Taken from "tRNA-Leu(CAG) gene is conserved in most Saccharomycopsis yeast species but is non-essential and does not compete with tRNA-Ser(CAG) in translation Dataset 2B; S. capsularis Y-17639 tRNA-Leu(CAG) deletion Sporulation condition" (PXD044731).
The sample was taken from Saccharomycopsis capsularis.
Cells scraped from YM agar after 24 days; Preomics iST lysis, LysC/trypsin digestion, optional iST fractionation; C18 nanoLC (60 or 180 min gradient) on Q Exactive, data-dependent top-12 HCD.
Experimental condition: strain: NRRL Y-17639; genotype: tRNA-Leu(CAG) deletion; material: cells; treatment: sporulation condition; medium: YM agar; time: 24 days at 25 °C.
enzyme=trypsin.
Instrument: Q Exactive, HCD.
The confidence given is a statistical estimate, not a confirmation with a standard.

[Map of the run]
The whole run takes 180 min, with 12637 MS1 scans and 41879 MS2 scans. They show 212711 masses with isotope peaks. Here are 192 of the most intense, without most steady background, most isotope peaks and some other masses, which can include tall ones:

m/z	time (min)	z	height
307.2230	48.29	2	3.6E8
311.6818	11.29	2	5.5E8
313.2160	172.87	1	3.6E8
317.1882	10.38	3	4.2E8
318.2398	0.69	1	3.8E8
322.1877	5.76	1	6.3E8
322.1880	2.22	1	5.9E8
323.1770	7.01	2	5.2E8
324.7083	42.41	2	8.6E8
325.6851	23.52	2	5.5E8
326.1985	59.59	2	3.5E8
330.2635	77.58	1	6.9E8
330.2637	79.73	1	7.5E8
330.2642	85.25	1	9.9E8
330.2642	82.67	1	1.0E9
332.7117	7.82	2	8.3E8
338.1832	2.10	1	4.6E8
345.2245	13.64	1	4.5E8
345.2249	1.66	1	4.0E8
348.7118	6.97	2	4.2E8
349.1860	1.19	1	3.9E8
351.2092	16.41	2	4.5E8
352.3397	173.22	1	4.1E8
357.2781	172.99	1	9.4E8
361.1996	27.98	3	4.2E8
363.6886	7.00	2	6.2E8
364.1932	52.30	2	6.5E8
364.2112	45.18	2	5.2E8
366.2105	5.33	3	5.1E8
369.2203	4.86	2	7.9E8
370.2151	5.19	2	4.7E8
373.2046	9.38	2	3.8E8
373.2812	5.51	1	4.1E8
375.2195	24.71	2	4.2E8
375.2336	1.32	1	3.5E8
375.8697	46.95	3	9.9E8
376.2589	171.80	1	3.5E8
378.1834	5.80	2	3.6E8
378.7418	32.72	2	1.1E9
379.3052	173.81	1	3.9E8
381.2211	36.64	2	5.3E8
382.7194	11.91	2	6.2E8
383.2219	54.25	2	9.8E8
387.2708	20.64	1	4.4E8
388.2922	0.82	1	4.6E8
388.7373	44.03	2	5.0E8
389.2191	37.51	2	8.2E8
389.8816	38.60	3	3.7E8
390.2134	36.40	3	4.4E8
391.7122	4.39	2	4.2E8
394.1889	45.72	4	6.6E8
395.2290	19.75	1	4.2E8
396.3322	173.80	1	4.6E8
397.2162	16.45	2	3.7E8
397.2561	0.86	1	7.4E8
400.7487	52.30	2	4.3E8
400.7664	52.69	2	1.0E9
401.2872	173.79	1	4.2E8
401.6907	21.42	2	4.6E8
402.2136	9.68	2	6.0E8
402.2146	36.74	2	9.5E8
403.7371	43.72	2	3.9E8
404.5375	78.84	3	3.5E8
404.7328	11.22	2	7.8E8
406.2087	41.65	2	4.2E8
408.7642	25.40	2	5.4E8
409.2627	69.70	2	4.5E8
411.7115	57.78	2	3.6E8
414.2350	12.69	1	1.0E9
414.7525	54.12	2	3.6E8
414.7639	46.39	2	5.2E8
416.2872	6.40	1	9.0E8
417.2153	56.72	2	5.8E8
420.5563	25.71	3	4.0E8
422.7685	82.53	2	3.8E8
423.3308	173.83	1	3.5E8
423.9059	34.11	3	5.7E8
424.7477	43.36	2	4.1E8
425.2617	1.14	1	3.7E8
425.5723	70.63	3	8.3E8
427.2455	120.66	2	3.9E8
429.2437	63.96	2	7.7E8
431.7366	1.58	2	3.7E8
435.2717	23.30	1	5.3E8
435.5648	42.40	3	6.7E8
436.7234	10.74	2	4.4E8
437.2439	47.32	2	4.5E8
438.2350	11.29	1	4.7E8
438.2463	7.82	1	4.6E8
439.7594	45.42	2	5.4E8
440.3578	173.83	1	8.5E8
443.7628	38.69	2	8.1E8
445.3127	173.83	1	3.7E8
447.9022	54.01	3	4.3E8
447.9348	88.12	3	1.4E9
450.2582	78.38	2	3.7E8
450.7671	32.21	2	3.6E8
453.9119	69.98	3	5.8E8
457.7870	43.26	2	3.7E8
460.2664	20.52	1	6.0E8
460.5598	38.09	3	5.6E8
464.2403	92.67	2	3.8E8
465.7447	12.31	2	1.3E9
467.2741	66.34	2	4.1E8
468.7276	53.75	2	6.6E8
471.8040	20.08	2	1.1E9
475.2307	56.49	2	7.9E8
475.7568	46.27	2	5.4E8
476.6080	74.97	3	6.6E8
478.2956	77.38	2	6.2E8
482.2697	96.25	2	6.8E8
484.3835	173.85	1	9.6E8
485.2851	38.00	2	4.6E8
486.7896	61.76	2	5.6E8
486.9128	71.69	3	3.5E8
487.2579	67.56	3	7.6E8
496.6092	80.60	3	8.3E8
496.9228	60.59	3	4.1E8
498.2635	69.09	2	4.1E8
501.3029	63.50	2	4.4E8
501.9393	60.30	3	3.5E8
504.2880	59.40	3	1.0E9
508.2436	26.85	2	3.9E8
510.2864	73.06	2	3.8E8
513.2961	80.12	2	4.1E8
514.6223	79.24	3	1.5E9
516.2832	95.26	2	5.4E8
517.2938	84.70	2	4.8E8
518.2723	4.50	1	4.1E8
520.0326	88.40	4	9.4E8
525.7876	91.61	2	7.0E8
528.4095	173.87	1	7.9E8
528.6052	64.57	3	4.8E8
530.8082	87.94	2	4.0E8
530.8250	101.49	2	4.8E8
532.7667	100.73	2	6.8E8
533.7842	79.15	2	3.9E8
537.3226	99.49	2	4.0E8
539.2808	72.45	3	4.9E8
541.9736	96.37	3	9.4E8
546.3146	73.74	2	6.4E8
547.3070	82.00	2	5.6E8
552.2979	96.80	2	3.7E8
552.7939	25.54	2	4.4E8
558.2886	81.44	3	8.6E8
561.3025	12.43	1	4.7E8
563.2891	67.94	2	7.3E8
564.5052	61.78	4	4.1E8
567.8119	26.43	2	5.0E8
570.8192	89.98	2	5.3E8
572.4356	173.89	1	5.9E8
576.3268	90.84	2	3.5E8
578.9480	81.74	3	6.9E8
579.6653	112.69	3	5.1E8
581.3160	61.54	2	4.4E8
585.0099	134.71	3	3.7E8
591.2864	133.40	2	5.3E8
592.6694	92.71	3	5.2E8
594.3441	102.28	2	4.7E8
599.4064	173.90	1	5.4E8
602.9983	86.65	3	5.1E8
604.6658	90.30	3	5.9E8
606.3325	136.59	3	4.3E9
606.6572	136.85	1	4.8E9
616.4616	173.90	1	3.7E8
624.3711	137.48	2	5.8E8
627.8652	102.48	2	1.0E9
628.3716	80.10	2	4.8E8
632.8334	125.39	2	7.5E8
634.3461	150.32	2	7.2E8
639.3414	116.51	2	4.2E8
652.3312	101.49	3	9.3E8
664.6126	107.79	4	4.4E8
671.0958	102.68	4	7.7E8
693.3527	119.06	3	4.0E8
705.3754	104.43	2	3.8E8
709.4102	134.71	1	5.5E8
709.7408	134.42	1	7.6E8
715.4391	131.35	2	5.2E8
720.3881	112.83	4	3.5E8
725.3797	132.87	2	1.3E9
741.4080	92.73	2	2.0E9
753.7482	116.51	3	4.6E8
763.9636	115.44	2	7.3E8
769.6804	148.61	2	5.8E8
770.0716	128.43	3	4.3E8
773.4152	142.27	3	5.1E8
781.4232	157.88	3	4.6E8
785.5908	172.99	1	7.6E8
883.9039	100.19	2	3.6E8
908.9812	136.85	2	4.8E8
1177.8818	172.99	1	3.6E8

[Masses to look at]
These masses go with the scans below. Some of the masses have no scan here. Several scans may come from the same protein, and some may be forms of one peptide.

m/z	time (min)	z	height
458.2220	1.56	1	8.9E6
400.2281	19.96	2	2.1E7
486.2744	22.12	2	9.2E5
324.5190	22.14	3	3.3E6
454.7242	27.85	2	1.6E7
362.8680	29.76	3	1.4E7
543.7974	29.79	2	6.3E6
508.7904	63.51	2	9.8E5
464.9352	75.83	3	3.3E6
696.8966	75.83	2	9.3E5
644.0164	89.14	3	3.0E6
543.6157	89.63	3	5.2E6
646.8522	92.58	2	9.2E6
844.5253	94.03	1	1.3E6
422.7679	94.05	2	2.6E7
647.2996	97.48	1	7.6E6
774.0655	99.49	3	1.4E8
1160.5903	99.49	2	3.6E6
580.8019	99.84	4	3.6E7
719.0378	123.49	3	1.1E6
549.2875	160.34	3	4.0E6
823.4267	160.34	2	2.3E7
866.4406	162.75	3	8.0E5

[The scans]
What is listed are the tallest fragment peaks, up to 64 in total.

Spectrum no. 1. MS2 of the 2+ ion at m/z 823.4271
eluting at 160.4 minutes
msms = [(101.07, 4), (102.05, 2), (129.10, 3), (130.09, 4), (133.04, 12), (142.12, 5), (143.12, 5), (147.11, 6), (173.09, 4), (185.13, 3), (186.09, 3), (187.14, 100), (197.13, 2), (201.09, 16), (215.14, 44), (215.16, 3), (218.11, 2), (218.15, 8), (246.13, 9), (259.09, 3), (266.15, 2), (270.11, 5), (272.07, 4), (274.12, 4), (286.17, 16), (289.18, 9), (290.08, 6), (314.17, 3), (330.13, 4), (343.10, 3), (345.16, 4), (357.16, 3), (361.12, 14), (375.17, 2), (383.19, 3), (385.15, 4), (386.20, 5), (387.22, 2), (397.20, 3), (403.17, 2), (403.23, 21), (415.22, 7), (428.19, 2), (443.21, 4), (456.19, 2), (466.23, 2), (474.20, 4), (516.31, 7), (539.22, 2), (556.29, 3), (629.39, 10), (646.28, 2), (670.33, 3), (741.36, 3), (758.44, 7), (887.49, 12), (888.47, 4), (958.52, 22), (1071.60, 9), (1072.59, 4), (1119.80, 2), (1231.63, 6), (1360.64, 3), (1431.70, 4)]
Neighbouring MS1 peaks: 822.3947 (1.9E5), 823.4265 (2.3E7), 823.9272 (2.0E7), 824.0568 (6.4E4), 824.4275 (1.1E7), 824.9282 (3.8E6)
Interpreted peaks:
a2	187.14
b2	215.14
y9	958.52
y4	403.23
b3	286.17
internal-AE	201.09
internal-AEC(+57.02)	361.12
imm. C(cam)	133.04
y8	887.49
y6	629.39
y10	1071.60
internal-C(+57.02)L-CO	246.13
y3	289.18
y2	218.15
y7	758.44
y5	516.31
b4	415.22
y1	147.11
y11	1231.63
internal-EC(+57.02)	290.08
y4-NH3	386.20
y1-NH3	130.09
internal-AE-CO	173.09
internal-C(+57.02)L	274.12
internal-EC(+57.02)-H2O	272.07
internal-C(+57.02)LA	345.16
internal-IAEC(+57.02)	474.20
internal-AEE	330.13
y13	1431.70
internal-LAEE	443.21
internal-NA	186.09
internal-IA	185.13
internal-AEC(+57.02)-H2O	343.10
y1-H2O	129.10
b7-H2O	741.36
b4-H2O	397.20
internal-EE	259.09
b6-H2O	670.33
internal-IAE	314.17
b2-H2O	197.13
imm. E	102.05
Best match: TIAEC(+57.02)LAEELINAAK, very strong

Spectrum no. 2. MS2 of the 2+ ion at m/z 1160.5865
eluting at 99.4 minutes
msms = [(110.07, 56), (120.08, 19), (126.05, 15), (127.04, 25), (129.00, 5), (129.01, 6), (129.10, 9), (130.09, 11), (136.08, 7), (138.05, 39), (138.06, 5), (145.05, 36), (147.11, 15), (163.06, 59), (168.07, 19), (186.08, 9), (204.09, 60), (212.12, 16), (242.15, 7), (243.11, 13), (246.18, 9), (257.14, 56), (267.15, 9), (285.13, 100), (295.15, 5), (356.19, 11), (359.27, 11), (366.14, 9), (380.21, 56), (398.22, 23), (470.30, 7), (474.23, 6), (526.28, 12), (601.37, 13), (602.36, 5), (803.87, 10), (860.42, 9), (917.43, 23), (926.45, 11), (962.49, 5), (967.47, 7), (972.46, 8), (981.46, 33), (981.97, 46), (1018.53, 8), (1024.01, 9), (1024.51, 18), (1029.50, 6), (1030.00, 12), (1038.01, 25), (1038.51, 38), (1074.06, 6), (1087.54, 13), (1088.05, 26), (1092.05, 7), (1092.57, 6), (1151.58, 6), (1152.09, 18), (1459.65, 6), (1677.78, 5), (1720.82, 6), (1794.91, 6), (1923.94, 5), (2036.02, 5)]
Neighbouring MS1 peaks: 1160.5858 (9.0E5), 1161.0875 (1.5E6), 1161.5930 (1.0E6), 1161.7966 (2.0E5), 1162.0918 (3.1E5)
Interpreted peaks:
b2	285.13
b3-H2O	380.21
imm. H	110.07
a2	257.14
b17++ isotope	981.97
b18++ isotope	1038.51
b17++	981.46
b19++ isotope	1088.05
b18++	1038.01
b16++	917.43
b3	398.22
imm. F	120.08
p-NH3++	1152.09
y1	147.11
y5	601.37
b19++	1087.54
internal-NQ	243.11
b18-NH3++ isotope	1030.00
b4	526.28
internal-INQ	356.19
y1-NH3	130.09
y3	359.27
b14++	803.87
y1-H2O	129.10
y2	246.18
b15++	860.42
b17-H2O++	972.46
y18++	1018.53
y19++	1092.05
internal-IQ	242.15
y4-NH3	470.30
y16	1794.91
b13	1459.65
b18-NH3++	1029.50
p-H2O++	1151.58
y18	2036.02
Best match: HFIQGGSFGNREEFINQLVK, very strong

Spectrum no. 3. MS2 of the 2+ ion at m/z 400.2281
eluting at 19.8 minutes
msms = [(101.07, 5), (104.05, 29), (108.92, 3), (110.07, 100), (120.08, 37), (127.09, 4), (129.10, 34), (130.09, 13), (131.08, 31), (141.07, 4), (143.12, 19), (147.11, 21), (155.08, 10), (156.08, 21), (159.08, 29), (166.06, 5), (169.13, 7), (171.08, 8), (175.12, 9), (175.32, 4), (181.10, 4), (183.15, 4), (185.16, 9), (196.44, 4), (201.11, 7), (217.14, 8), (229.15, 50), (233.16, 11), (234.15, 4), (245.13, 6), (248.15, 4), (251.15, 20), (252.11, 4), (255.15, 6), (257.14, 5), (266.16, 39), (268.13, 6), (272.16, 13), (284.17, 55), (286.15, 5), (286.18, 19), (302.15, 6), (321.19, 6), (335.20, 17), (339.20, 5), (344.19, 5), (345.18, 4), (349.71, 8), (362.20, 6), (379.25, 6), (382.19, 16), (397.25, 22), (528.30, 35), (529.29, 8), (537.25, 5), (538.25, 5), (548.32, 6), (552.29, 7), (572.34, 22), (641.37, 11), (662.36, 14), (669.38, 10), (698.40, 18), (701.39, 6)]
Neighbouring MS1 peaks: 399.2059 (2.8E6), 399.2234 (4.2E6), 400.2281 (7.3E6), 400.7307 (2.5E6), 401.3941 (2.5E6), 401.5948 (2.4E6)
Interpreted peaks:
imm. H	110.07
y2	284.17
y2-H2O	266.16
y4	528.30
y1-H2O	129.10
a2	131.08
b2	159.08
imm. M	104.05
y3	397.25
y1	147.11
internal-IH	251.15
y6	698.40
internal-MIH	382.19
y1-NH3	130.09
b3	272.16
y5	641.37
y6++	349.71
internal-IM-CO	217.14
internal-GIM	302.15
y5++	321.19
internal-IM	245.13
y3-H2O	379.25
b2-H2O	141.07
Best match: TGIMIHK, very strong

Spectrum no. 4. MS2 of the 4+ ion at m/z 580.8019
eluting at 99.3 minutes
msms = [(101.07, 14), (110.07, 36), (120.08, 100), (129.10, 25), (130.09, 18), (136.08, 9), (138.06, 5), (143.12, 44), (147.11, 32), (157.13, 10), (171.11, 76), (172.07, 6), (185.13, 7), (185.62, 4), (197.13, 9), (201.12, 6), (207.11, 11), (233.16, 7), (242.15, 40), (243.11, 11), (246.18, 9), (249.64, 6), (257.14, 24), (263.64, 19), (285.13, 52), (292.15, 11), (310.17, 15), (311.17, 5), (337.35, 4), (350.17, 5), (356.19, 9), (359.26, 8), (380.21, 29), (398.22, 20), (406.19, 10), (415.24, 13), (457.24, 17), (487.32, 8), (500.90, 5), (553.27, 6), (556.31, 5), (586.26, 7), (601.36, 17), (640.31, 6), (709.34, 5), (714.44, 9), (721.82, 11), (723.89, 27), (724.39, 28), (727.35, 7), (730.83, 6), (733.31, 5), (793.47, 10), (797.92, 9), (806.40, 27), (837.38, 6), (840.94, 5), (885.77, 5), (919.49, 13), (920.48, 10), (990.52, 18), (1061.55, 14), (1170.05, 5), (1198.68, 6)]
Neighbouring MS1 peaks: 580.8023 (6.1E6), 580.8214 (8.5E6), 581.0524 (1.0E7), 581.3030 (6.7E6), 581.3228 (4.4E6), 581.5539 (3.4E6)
The same neutral mass as scan 2, at another charge and at about the same time. Shared peaks include that scan's b2, b3, y1, y2, y3 and y5.
Interpreted peaks:
imm. F	120.08
b2	285.13
internal-IQ	242.15
imm. H	110.07
y1	147.11
b3-H2O	380.21
y12++ isotope	724.39
y12++	723.89
y1-H2O	129.10
a2	257.14
b3	398.22
b4++	263.64
y1-NH3	130.09
y5	601.36
imm. Q	101.07
b5++	292.15
b13-NH3++	721.82
internal-NQ	243.11
internal-INQ	356.19
y2	246.18
y6	714.44
y4	487.32
y3	359.26
b7	727.35
b6	640.31
y14++	840.94
b7-H2O	709.34
Best match: HFIQGGSFGNREEFINQLVK, very strong

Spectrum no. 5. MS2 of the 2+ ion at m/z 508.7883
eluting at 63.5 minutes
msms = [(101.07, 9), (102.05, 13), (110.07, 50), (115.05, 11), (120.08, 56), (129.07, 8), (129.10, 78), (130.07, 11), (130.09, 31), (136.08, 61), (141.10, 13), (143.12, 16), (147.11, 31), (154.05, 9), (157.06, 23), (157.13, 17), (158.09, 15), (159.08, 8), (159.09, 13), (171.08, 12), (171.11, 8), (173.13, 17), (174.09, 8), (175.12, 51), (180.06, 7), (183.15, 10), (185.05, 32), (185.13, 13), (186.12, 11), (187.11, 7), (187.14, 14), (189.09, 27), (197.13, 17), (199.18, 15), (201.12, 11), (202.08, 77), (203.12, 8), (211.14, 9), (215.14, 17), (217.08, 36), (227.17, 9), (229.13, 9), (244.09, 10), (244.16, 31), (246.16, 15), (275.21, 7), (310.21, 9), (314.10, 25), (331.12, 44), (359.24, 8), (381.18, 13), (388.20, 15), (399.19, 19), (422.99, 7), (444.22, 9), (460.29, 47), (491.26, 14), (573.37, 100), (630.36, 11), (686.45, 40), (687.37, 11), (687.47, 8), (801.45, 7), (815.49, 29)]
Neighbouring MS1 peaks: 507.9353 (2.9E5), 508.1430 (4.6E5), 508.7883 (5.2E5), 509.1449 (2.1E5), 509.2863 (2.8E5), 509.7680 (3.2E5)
Interpreted peaks:
y5	573.37
b2	202.08
y1	175.12
y4	460.29
b3	331.12
y6	686.45
b2-NH3	185.05
y7	815.49
b3-NH3	314.10
y1-NH3	158.09
y2	246.16
y2-NH3	229.13
y3	359.24
a2	174.09
Best match: SNQ(+0.98)IITLAR, very strong

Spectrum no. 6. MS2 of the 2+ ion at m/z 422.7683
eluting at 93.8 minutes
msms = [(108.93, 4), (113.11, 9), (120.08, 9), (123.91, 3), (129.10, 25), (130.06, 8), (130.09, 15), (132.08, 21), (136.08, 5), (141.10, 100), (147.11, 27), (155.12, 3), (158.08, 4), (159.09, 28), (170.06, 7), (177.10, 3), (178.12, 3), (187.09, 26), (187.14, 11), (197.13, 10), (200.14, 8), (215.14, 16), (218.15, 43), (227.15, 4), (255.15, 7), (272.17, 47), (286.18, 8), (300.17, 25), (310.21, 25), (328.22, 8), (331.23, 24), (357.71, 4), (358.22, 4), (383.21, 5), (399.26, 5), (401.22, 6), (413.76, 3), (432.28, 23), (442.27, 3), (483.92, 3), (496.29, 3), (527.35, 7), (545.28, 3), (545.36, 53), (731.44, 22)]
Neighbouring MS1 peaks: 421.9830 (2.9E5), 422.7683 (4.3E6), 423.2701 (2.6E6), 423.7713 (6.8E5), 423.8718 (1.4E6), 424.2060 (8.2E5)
Interpreted peaks:
y5	545.36
a2	272.17
y2	218.15
imm. W	159.09
y1	147.11
internal-LTL-H2O	310.21
b2	300.17
y1-H2O	129.10
y3	331.23
y4	432.28
y6	731.44
internal-LT	215.14
y1-NH3	130.09
internal-LT-CO	187.14
internal-LT-H2O	197.13
y2-H2O	200.14
internal-LTL	328.22
internal-TLA	286.18
y5-H2O	527.35
internal-WLT	401.22
internal-LTLA	399.26
internal-WLT-H2O	383.21
y6-NH3++	357.71
b4-H2O	496.29
p-H2O++	413.76
Best match: LWLTLAK, very strong

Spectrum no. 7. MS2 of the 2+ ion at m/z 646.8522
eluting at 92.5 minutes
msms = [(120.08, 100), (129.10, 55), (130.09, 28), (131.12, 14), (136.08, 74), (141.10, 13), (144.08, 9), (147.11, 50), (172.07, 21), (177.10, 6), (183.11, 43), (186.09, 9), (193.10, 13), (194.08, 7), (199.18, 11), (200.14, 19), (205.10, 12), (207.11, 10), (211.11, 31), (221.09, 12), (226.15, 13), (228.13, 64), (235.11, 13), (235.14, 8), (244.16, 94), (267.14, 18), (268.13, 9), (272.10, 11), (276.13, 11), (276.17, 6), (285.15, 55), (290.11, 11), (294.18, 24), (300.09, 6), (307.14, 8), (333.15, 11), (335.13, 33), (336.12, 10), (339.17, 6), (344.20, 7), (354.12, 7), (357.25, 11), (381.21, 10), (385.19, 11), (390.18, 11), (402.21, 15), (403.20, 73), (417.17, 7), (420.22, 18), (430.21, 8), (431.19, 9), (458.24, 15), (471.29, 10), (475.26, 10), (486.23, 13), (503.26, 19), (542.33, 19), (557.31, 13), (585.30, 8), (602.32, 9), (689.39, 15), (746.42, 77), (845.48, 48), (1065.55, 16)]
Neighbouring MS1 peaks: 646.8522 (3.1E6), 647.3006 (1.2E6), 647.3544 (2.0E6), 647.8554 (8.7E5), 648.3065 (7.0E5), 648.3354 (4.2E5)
Interpreted peaks:
imm. F	120.08
y2	244.16
y7	746.42
imm. Y	136.08
b2	228.13
b3	285.15
y1-H2O	129.10
y1	147.11
y8	845.48
internal-NGY	335.13
b2-NH3	211.11
y1-NH3	130.09
internal-NG	172.07
a2	200.14
y5	542.33
b3-H2O	267.14
y6	689.39
y2-H2O	226.15
internal-GY-CO	193.10
internal-GF	205.10
internal-GY	221.09
internal-GFAN	390.18
y3	357.25
internal-GFA	276.13
internal-FAN	333.15
y4	471.29
b4-NH3	431.19
internal-AN	186.09
b3-NH3	268.13
internal-NG-CO	144.08
b4-H2O	430.21
internal-GF-CO	177.10
Best match: LNGYVGFANLPK, very strong

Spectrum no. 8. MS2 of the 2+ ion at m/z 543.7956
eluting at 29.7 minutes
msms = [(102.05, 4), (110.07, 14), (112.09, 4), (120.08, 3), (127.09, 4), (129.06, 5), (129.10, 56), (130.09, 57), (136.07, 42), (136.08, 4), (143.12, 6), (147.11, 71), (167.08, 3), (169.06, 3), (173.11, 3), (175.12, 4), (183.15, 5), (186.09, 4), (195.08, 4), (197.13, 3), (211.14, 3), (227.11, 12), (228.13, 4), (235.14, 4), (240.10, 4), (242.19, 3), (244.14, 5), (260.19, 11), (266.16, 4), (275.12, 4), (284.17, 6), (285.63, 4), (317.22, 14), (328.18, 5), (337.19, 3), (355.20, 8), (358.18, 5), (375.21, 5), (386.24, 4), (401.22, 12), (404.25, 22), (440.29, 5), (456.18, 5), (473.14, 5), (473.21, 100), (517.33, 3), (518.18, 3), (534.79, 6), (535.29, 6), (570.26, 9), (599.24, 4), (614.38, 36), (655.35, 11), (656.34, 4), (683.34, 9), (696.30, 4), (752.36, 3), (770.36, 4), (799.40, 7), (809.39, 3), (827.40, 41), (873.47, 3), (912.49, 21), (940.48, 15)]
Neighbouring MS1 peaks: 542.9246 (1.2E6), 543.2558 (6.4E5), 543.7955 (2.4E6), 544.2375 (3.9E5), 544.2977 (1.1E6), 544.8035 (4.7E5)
Interpreted peaks:
b4	473.21
y1	147.11
y1-NH3	130.09
y1-H2O	129.10
b8	827.40
y6	614.38
y4	404.25
a9	912.49
b9	940.48
y3	317.22
b2-NH3	227.11
y2	260.19
a6	655.35
b5	570.26
b6	683.34
internal-PISG	355.20
a8	799.40
p-H2O++	534.79
p-NH3++	535.29
b2	244.14
b3	358.18
internal-PI-CO	183.15
b4-NH3	456.18
y4-H2O	386.24
imm. R-NH3	112.09
b5++	285.63
internal-PI	211.14
y2-H2O	242.19
b7-H2O	752.36
y5	517.33
b8-H2O	809.39
Best match: SRNDPISGLK, very strong

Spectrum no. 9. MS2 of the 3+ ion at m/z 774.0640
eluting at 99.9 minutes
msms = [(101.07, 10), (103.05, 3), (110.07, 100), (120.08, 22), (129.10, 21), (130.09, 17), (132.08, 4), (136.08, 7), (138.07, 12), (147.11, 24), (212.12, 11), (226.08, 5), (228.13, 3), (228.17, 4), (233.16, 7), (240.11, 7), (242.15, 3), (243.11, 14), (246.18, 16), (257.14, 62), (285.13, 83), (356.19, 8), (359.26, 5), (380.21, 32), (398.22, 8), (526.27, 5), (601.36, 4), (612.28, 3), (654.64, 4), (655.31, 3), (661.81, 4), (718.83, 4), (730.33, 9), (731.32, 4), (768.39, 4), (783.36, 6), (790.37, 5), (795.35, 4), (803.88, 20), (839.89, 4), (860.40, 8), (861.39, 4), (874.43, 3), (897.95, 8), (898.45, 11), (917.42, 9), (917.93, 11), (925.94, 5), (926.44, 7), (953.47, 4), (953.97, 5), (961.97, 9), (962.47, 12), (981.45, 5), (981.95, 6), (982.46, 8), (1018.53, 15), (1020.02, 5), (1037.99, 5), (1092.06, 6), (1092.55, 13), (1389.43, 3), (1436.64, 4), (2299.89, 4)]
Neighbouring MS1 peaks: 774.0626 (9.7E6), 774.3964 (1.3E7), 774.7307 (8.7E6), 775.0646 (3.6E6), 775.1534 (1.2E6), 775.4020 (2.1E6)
Same neutral mass as scan 4, at another charge. Shared peaks include scan 4's b2, b3, y1, y2, y3 and y5.
Interpreted peaks:
imm. H	110.07
b2	285.13
a2	257.14
b3-H2O	380.21
y1	147.11
imm. F	120.08
y1-H2O	129.10
b14++	803.88
y1-NH3	130.09
y2	246.18
y18++	1018.53
internal-NQ	243.11
y17++ isotope	962.47
y16++ isotope	898.45
b16++ isotope	917.93
imm. Q	101.07
b13++	730.33
y17++	961.97
b16++	917.42
internal-INQ	356.19
b17++ 2nd isotope	982.46
b3	398.22
b15++	860.40
y16++	897.95
b17++ isotope	981.95
y19++	1092.06
b18++	1037.99
y3	359.26
b4	526.27
y17-NH3++ isotope	953.97
b17++	981.45
p-NH3+++	768.39
y5	601.36
y17-NH3++	953.47
b14-NH3++	795.35
internal-IN	228.13
b8	874.43
internal-IQ	242.15
Best match: HFIQGGSFGNREEFINQLVK, very strong

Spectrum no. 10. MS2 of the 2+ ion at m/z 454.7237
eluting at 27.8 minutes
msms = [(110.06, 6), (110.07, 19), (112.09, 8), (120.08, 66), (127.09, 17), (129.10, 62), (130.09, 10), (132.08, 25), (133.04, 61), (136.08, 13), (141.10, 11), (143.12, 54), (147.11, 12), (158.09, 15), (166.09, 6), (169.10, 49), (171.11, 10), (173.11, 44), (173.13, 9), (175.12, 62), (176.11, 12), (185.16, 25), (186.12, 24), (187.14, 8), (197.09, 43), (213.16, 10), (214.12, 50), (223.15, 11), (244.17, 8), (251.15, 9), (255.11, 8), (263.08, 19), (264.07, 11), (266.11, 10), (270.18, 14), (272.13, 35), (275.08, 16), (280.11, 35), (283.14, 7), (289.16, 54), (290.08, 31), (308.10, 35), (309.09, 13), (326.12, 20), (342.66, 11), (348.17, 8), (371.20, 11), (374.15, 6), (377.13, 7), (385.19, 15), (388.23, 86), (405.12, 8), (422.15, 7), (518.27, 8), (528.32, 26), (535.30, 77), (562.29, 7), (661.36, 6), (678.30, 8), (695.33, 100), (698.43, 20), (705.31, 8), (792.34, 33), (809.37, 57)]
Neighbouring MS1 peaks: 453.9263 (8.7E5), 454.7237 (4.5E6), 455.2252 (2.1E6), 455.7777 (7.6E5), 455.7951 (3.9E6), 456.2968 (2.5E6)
Interpreted peaks:
y5	695.33
y3	388.23
y4	535.30
imm. F	120.08
y1	175.12
imm. C(cam)	133.04
y6	809.37
y2	289.16
b2	214.12
b2-NH3	197.09
y2-NH3	272.13
internal-C(+57.02)F-CO	280.11
internal-C(+57.02)F	308.10
y6-NH3	792.34
a2	186.12
internal-NC(+57.02)	275.08
y1-NH3	158.09
y3-NH3	371.20
imm. R-NH3	112.09
y5++	348.17
y5-NH3	678.30
y4-NH3	518.27
internal-NC(+57.02)F	422.15
b3	374.15
Best match: VNC(+57.02)FVNR, very strong

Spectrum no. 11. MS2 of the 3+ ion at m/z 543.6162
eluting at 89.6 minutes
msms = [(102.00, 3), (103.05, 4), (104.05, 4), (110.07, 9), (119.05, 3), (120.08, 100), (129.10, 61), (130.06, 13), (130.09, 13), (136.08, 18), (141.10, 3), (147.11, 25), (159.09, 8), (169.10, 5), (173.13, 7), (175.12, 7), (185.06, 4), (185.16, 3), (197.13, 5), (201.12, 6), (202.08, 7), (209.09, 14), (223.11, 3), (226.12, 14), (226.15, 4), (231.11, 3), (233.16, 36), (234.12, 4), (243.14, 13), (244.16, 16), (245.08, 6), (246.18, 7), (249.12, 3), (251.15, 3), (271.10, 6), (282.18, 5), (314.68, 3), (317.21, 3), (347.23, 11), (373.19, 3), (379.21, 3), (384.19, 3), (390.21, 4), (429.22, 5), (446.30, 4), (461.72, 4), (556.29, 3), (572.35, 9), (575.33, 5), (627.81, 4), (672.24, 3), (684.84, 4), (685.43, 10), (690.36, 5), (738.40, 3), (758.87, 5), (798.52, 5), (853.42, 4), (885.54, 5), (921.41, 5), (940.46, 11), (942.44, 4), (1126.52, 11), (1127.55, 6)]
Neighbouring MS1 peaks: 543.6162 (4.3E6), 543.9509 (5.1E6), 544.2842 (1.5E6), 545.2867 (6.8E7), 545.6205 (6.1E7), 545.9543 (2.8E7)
Interpreted peaks: -
Best match: unidentified

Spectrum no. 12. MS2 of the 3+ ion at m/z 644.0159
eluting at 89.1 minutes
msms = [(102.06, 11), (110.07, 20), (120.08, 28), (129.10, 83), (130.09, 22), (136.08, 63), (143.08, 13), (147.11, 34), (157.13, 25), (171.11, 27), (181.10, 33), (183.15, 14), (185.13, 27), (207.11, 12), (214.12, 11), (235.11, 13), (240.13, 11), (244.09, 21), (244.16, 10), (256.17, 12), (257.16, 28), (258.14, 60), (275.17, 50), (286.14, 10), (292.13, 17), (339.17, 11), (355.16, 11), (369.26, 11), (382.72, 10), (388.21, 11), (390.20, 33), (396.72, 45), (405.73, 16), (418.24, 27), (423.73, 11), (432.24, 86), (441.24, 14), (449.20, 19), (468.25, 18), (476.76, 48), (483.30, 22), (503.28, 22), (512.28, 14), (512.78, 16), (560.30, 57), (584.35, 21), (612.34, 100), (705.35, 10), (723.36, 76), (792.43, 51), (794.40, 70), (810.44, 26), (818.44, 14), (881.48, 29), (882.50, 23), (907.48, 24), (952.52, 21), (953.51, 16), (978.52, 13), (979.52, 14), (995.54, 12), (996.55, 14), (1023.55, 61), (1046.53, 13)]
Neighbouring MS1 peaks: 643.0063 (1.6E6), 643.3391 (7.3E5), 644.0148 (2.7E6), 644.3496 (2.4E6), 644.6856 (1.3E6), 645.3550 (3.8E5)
Interpreted peaks:
b5	612.34
b8-H2O++	432.24
y1-H2O	129.10
y6	723.36
y7	794.40
imm. Y	136.08
b10	1023.55
y2-NH3	258.14
y5	560.30
b7-H2O	792.43
y2	275.17
b9++	476.76
b7-H2O++	396.72
y1	147.11
y3	390.20
b8	881.48
y2-H2O	257.16
internal-GL	171.11
internal-AI	185.13
b7	810.44
internal-AI-CO	157.13
y8	907.48
y1-NH3	130.09
y4	503.28
b4	483.30
a5	584.35
internal-NE	244.09
b9	952.52
internal-YGLD	449.20
b9-NH3++	468.25
internal-AYG	292.13
b10++ isotope	512.78
b7++	405.73
b8++	441.24
y9 isotope	979.52
b10++	512.28
y9	978.52
internal-AY	235.11
internal-AA	143.08
internal-AY-CO	207.11
internal-AAI	256.17
imm. E	102.06
internal-VN	214.12
b3	369.26
internal-GLD	286.14
y6-H2O	705.35
Best match: RIVNEPTAAAIAYGLDQK, very strong

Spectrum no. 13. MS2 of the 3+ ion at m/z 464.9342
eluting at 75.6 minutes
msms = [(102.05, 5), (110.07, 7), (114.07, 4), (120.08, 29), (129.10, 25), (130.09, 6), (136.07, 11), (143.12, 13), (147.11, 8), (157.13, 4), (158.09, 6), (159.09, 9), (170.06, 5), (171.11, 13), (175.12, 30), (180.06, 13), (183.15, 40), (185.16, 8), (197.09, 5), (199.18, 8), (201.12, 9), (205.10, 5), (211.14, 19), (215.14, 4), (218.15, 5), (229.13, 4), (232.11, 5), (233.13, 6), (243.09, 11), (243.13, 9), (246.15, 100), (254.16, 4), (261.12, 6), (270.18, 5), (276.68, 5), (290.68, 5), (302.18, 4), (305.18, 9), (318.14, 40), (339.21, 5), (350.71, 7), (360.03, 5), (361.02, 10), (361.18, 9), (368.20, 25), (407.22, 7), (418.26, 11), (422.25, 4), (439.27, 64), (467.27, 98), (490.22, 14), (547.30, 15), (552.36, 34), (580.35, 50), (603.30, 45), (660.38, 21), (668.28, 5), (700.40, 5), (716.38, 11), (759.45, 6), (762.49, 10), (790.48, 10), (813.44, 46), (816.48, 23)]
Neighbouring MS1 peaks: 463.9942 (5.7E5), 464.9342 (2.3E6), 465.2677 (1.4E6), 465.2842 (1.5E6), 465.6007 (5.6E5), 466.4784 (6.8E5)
Interpreted peaks:
y2	246.15
b4	467.27
a4	439.27
b5	580.35
y7	813.44
y5	603.30
internal-IP-CO	183.15
a5	552.36
y1	175.12
b3	368.20
internal-IP	211.14
y4	490.22
y6	716.38
b7	790.48
a7	762.49
y3	361.18
internal-IE	243.13
y7++	407.22
y1-NH3	158.09
b5++	290.68
imm. E	102.05
b6++	339.21
internal-IE-CO	215.14
y2-NH3	229.13
b2	254.16
Best match: RPNVIPIIEDAR, very strong

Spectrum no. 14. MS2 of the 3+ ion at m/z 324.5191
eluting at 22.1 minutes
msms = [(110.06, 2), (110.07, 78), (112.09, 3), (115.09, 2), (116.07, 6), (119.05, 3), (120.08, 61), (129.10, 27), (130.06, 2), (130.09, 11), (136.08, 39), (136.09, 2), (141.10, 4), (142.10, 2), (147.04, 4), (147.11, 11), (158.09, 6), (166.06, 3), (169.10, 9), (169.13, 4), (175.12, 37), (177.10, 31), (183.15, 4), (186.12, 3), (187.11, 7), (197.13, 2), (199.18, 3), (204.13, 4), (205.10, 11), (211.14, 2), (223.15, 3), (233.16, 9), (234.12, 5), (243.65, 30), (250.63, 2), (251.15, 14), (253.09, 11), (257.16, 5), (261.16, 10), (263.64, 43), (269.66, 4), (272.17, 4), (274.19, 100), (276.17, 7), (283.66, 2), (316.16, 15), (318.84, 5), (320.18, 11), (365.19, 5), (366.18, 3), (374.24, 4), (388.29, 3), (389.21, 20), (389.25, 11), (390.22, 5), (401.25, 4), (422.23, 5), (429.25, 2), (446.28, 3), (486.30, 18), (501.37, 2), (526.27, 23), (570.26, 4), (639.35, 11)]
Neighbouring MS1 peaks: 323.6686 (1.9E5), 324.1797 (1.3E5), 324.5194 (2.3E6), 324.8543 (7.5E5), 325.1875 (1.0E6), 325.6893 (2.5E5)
Interpreted peaks:
y2	274.19
imm. H	110.07
imm. F	120.08
y4++	263.64
y1	175.12
internal-GF-CO	177.10
y4	526.27
b3-NH3	316.16
internal-LH	251.15
y5	639.35
internal-GF	205.10
y5++	320.18
internal-HD	253.09
b2-NH3	169.10
y1-NH3	158.09
p-NH3+++	318.84
y2-NH3	257.16
b7-H2O++	390.22
y7++	422.23
internal-LH-CO	223.15
imm. R-NH3	112.09
b2	186.12
internal-LHD	366.18
b4	446.28
b4-NH3	429.25
b5-NH3++	283.66
Best match: KGFLHDVR, very strong

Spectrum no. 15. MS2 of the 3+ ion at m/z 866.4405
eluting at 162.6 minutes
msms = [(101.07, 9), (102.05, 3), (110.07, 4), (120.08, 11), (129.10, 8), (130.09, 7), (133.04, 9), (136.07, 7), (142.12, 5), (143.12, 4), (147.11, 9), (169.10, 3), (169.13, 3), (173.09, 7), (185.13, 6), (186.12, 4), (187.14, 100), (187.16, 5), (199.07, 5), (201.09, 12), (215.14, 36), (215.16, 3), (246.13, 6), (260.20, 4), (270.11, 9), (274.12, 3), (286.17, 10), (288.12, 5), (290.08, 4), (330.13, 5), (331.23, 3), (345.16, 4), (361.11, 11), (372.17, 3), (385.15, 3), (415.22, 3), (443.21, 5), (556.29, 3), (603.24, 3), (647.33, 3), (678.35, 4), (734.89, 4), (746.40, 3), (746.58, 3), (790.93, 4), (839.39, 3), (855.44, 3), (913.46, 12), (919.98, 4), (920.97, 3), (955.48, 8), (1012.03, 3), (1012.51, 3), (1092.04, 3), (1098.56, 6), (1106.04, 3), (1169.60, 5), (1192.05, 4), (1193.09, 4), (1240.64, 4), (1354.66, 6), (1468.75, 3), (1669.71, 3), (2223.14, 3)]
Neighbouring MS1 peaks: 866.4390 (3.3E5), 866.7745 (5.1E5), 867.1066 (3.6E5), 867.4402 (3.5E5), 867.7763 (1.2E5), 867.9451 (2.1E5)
Relative to scan 1, this peptide measures about 951.46 Da heavier. Recurring here: scan 1's b2, b3, b4 and y1. Shifted by that mass: that scan's y2 to 1169.60 (y11 here), y3 to 1240.64 (y12 here), y4 to 1354.66 (y13 here).
Interpreted peaks:
a2	187.14
b2	215.14
y9	913.46
internal-AE	201.09
internal-AEC(+57.02)	361.11
b3	286.17
y1	147.11
imm. C(cam)	133.04
y18++	955.48
y1-H2O	129.10
imm. Y	136.07
y1-NH3	130.09
internal-AE-CO	173.09
y13	1354.66
internal-C(+57.02)L-CO	246.13
internal-IA	185.13
y10	1098.56
internal-AEE	330.13
internal-LAEE	443.21
y11	1169.60
internal-EC(+57.02)	290.08
y17++	919.98
y15++	790.93
y2	260.20
y12	1240.64
internal-C(+57.02)LA	345.16
y3	331.23
imm. E	102.05
internal-C(+57.02)L	274.12
y20++	1092.04
y8-NH3	839.39
y19++	1012.03
y16++	855.44
b4	415.22
internal-EEL	372.17
Best match: TIAEC(+57.02)LAEELINAAK(+57.02)GSSTSYAIK, moderate

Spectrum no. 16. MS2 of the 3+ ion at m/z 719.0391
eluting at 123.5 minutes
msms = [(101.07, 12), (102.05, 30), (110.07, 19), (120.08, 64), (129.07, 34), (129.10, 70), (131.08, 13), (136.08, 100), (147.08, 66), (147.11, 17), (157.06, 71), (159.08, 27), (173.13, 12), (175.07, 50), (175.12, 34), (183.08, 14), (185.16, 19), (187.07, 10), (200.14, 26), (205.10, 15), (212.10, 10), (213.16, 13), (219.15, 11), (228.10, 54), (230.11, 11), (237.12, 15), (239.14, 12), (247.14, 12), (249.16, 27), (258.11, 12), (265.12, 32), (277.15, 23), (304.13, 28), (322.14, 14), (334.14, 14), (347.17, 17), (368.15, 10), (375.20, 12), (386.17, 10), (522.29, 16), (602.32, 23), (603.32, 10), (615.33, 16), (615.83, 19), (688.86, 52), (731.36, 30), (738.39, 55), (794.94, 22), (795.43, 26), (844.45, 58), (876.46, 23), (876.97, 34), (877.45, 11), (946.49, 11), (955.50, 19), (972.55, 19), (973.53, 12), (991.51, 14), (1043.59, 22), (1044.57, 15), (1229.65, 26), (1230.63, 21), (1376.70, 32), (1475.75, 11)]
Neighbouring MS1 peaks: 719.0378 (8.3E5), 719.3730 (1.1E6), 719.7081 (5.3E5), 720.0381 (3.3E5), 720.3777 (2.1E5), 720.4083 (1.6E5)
Interpreted peaks:
imm. Y	136.08
imm. F	120.08
y7	844.45
y13++	738.39
b3-H2O	228.10
y12++	688.86
y15++ isotope	876.97
y1	175.12
y12	1376.70
internal-TY	265.12
y6	731.36
imm. E	102.05
internal-GTY-H2O	304.13
b2	159.08
internal-YI-CO	249.16
internal-AK	200.14
y11	1229.65
y5	602.32
y15++	876.46
internal-YI	277.15
y14++	794.94
y9	1043.59
y8	972.55
y17++	955.50
internal-IV-CO	185.16
y11++ isotope	615.83
y9++	522.29
y11++	615.33
internal-TY-CO	237.12
internal-FG	205.10
internal-GTY	322.14
internal-FGE	334.14
internal-IV	213.16
a2	131.08
internal-GEA	258.11
y3	375.20
internal-VF	247.14
internal-VF-CO	219.15
y17-H2O++	946.49
internal-GE	187.07
b5-H2O	386.17
Best match: SASGTYIVFGEAKLENLAER, very strong

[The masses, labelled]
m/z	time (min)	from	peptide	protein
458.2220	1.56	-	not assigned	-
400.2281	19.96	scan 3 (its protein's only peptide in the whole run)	TGIMIHK	Phosphoribosylglycinamide formyltransferase (A0AAV5QNL9) (rests on one peptide)
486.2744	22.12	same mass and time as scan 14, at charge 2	KGFLHDVR	Pyruvate dehydrogenase E1 component subunit alpha (A0AAV5QHQ6)
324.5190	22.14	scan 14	KGFLHDVR	Pyruvate dehydrogenase E1 component subunit alpha (A0AAV5QHQ6)
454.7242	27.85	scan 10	VNC(+57.02)FVNR	CCT-beta (A0AAV5QFC1)
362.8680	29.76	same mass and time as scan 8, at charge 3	SRNDPISGLK	Pyruvate dehydrogenase E1 component subunit alpha (A0AAV5QHQ6)
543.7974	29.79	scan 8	SRNDPISGLK	Pyruvate dehydrogenase E1 component subunit alpha (A0AAV5QHQ6)
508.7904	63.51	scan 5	SNQ(+0.98)IITLAR	Nicotinate-nucleotide pyrophosphorylase [carboxylating] (A0AAV5QJ84)
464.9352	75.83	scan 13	RPNVIPIIEDAR	rRNA 2'-O-methyltransferase fibrillarin (A0AAV5QIP0)
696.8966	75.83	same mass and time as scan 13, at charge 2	RPNVIPIIEDAR	rRNA 2'-O-methyltransferase fibrillarin (A0AAV5QIP0)
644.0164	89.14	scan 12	RIVNEPTAAAIAYGLDQK	Endoplasmic reticulum chaperone BIP (A0AAV5QRU0)
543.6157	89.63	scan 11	not assigned	-
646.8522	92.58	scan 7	LNGYVGFANLPK	Septin (A0AAV5QTF7)
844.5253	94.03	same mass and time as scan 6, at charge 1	LWLTLAK	Adenylosuccinate lyase (A0AAV5QGE6)
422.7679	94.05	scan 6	LWLTLAK	Adenylosuccinate lyase (A0AAV5QGE6)
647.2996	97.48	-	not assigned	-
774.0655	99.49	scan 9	HFIQGGSFGNREEFINQLVK	Ribosomal 60S subunit protein L7A (A0AAV5QD89)
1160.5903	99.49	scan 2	HFIQGGSFGNREEFINQLVK	Ribosomal 60S subunit protein L7A (A0AAV5QD89)
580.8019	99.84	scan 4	HFIQGGSFGNREEFINQLVK	Ribosomal 60S subunit protein L7A (A0AAV5QD89)
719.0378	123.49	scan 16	SASGTYIVFGEAKLENLAER	Nascent polypeptide-associated complex subunit alpha (A0AAV5QST2)
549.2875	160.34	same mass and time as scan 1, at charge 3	TIAEC(+57.02)LAEELINAAK	Ribosomal 40S subunit protein S5 (A0AAV5QI87)
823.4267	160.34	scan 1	TIAEC(+57.02)LAEELINAAK	Ribosomal 40S subunit protein S5 (A0AAV5QI87)
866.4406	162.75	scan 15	TIAEC(+57.02)LAEELINAAK(+57.02)GSSTSYAIK (uncertain)	Ribosomal 40S subunit protein S5 (A0AAV5QI87), if the peptide is right

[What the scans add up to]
- Scans 8 and 14: 2 peptides of Pyruvate dehydrogenase E1 component subunit alpha (DASC09_014810, A0AAV5QHQ6, Saccharomycopsis crataegensis). These scans cover residues 314-323 and 396-403 of its 405 residues.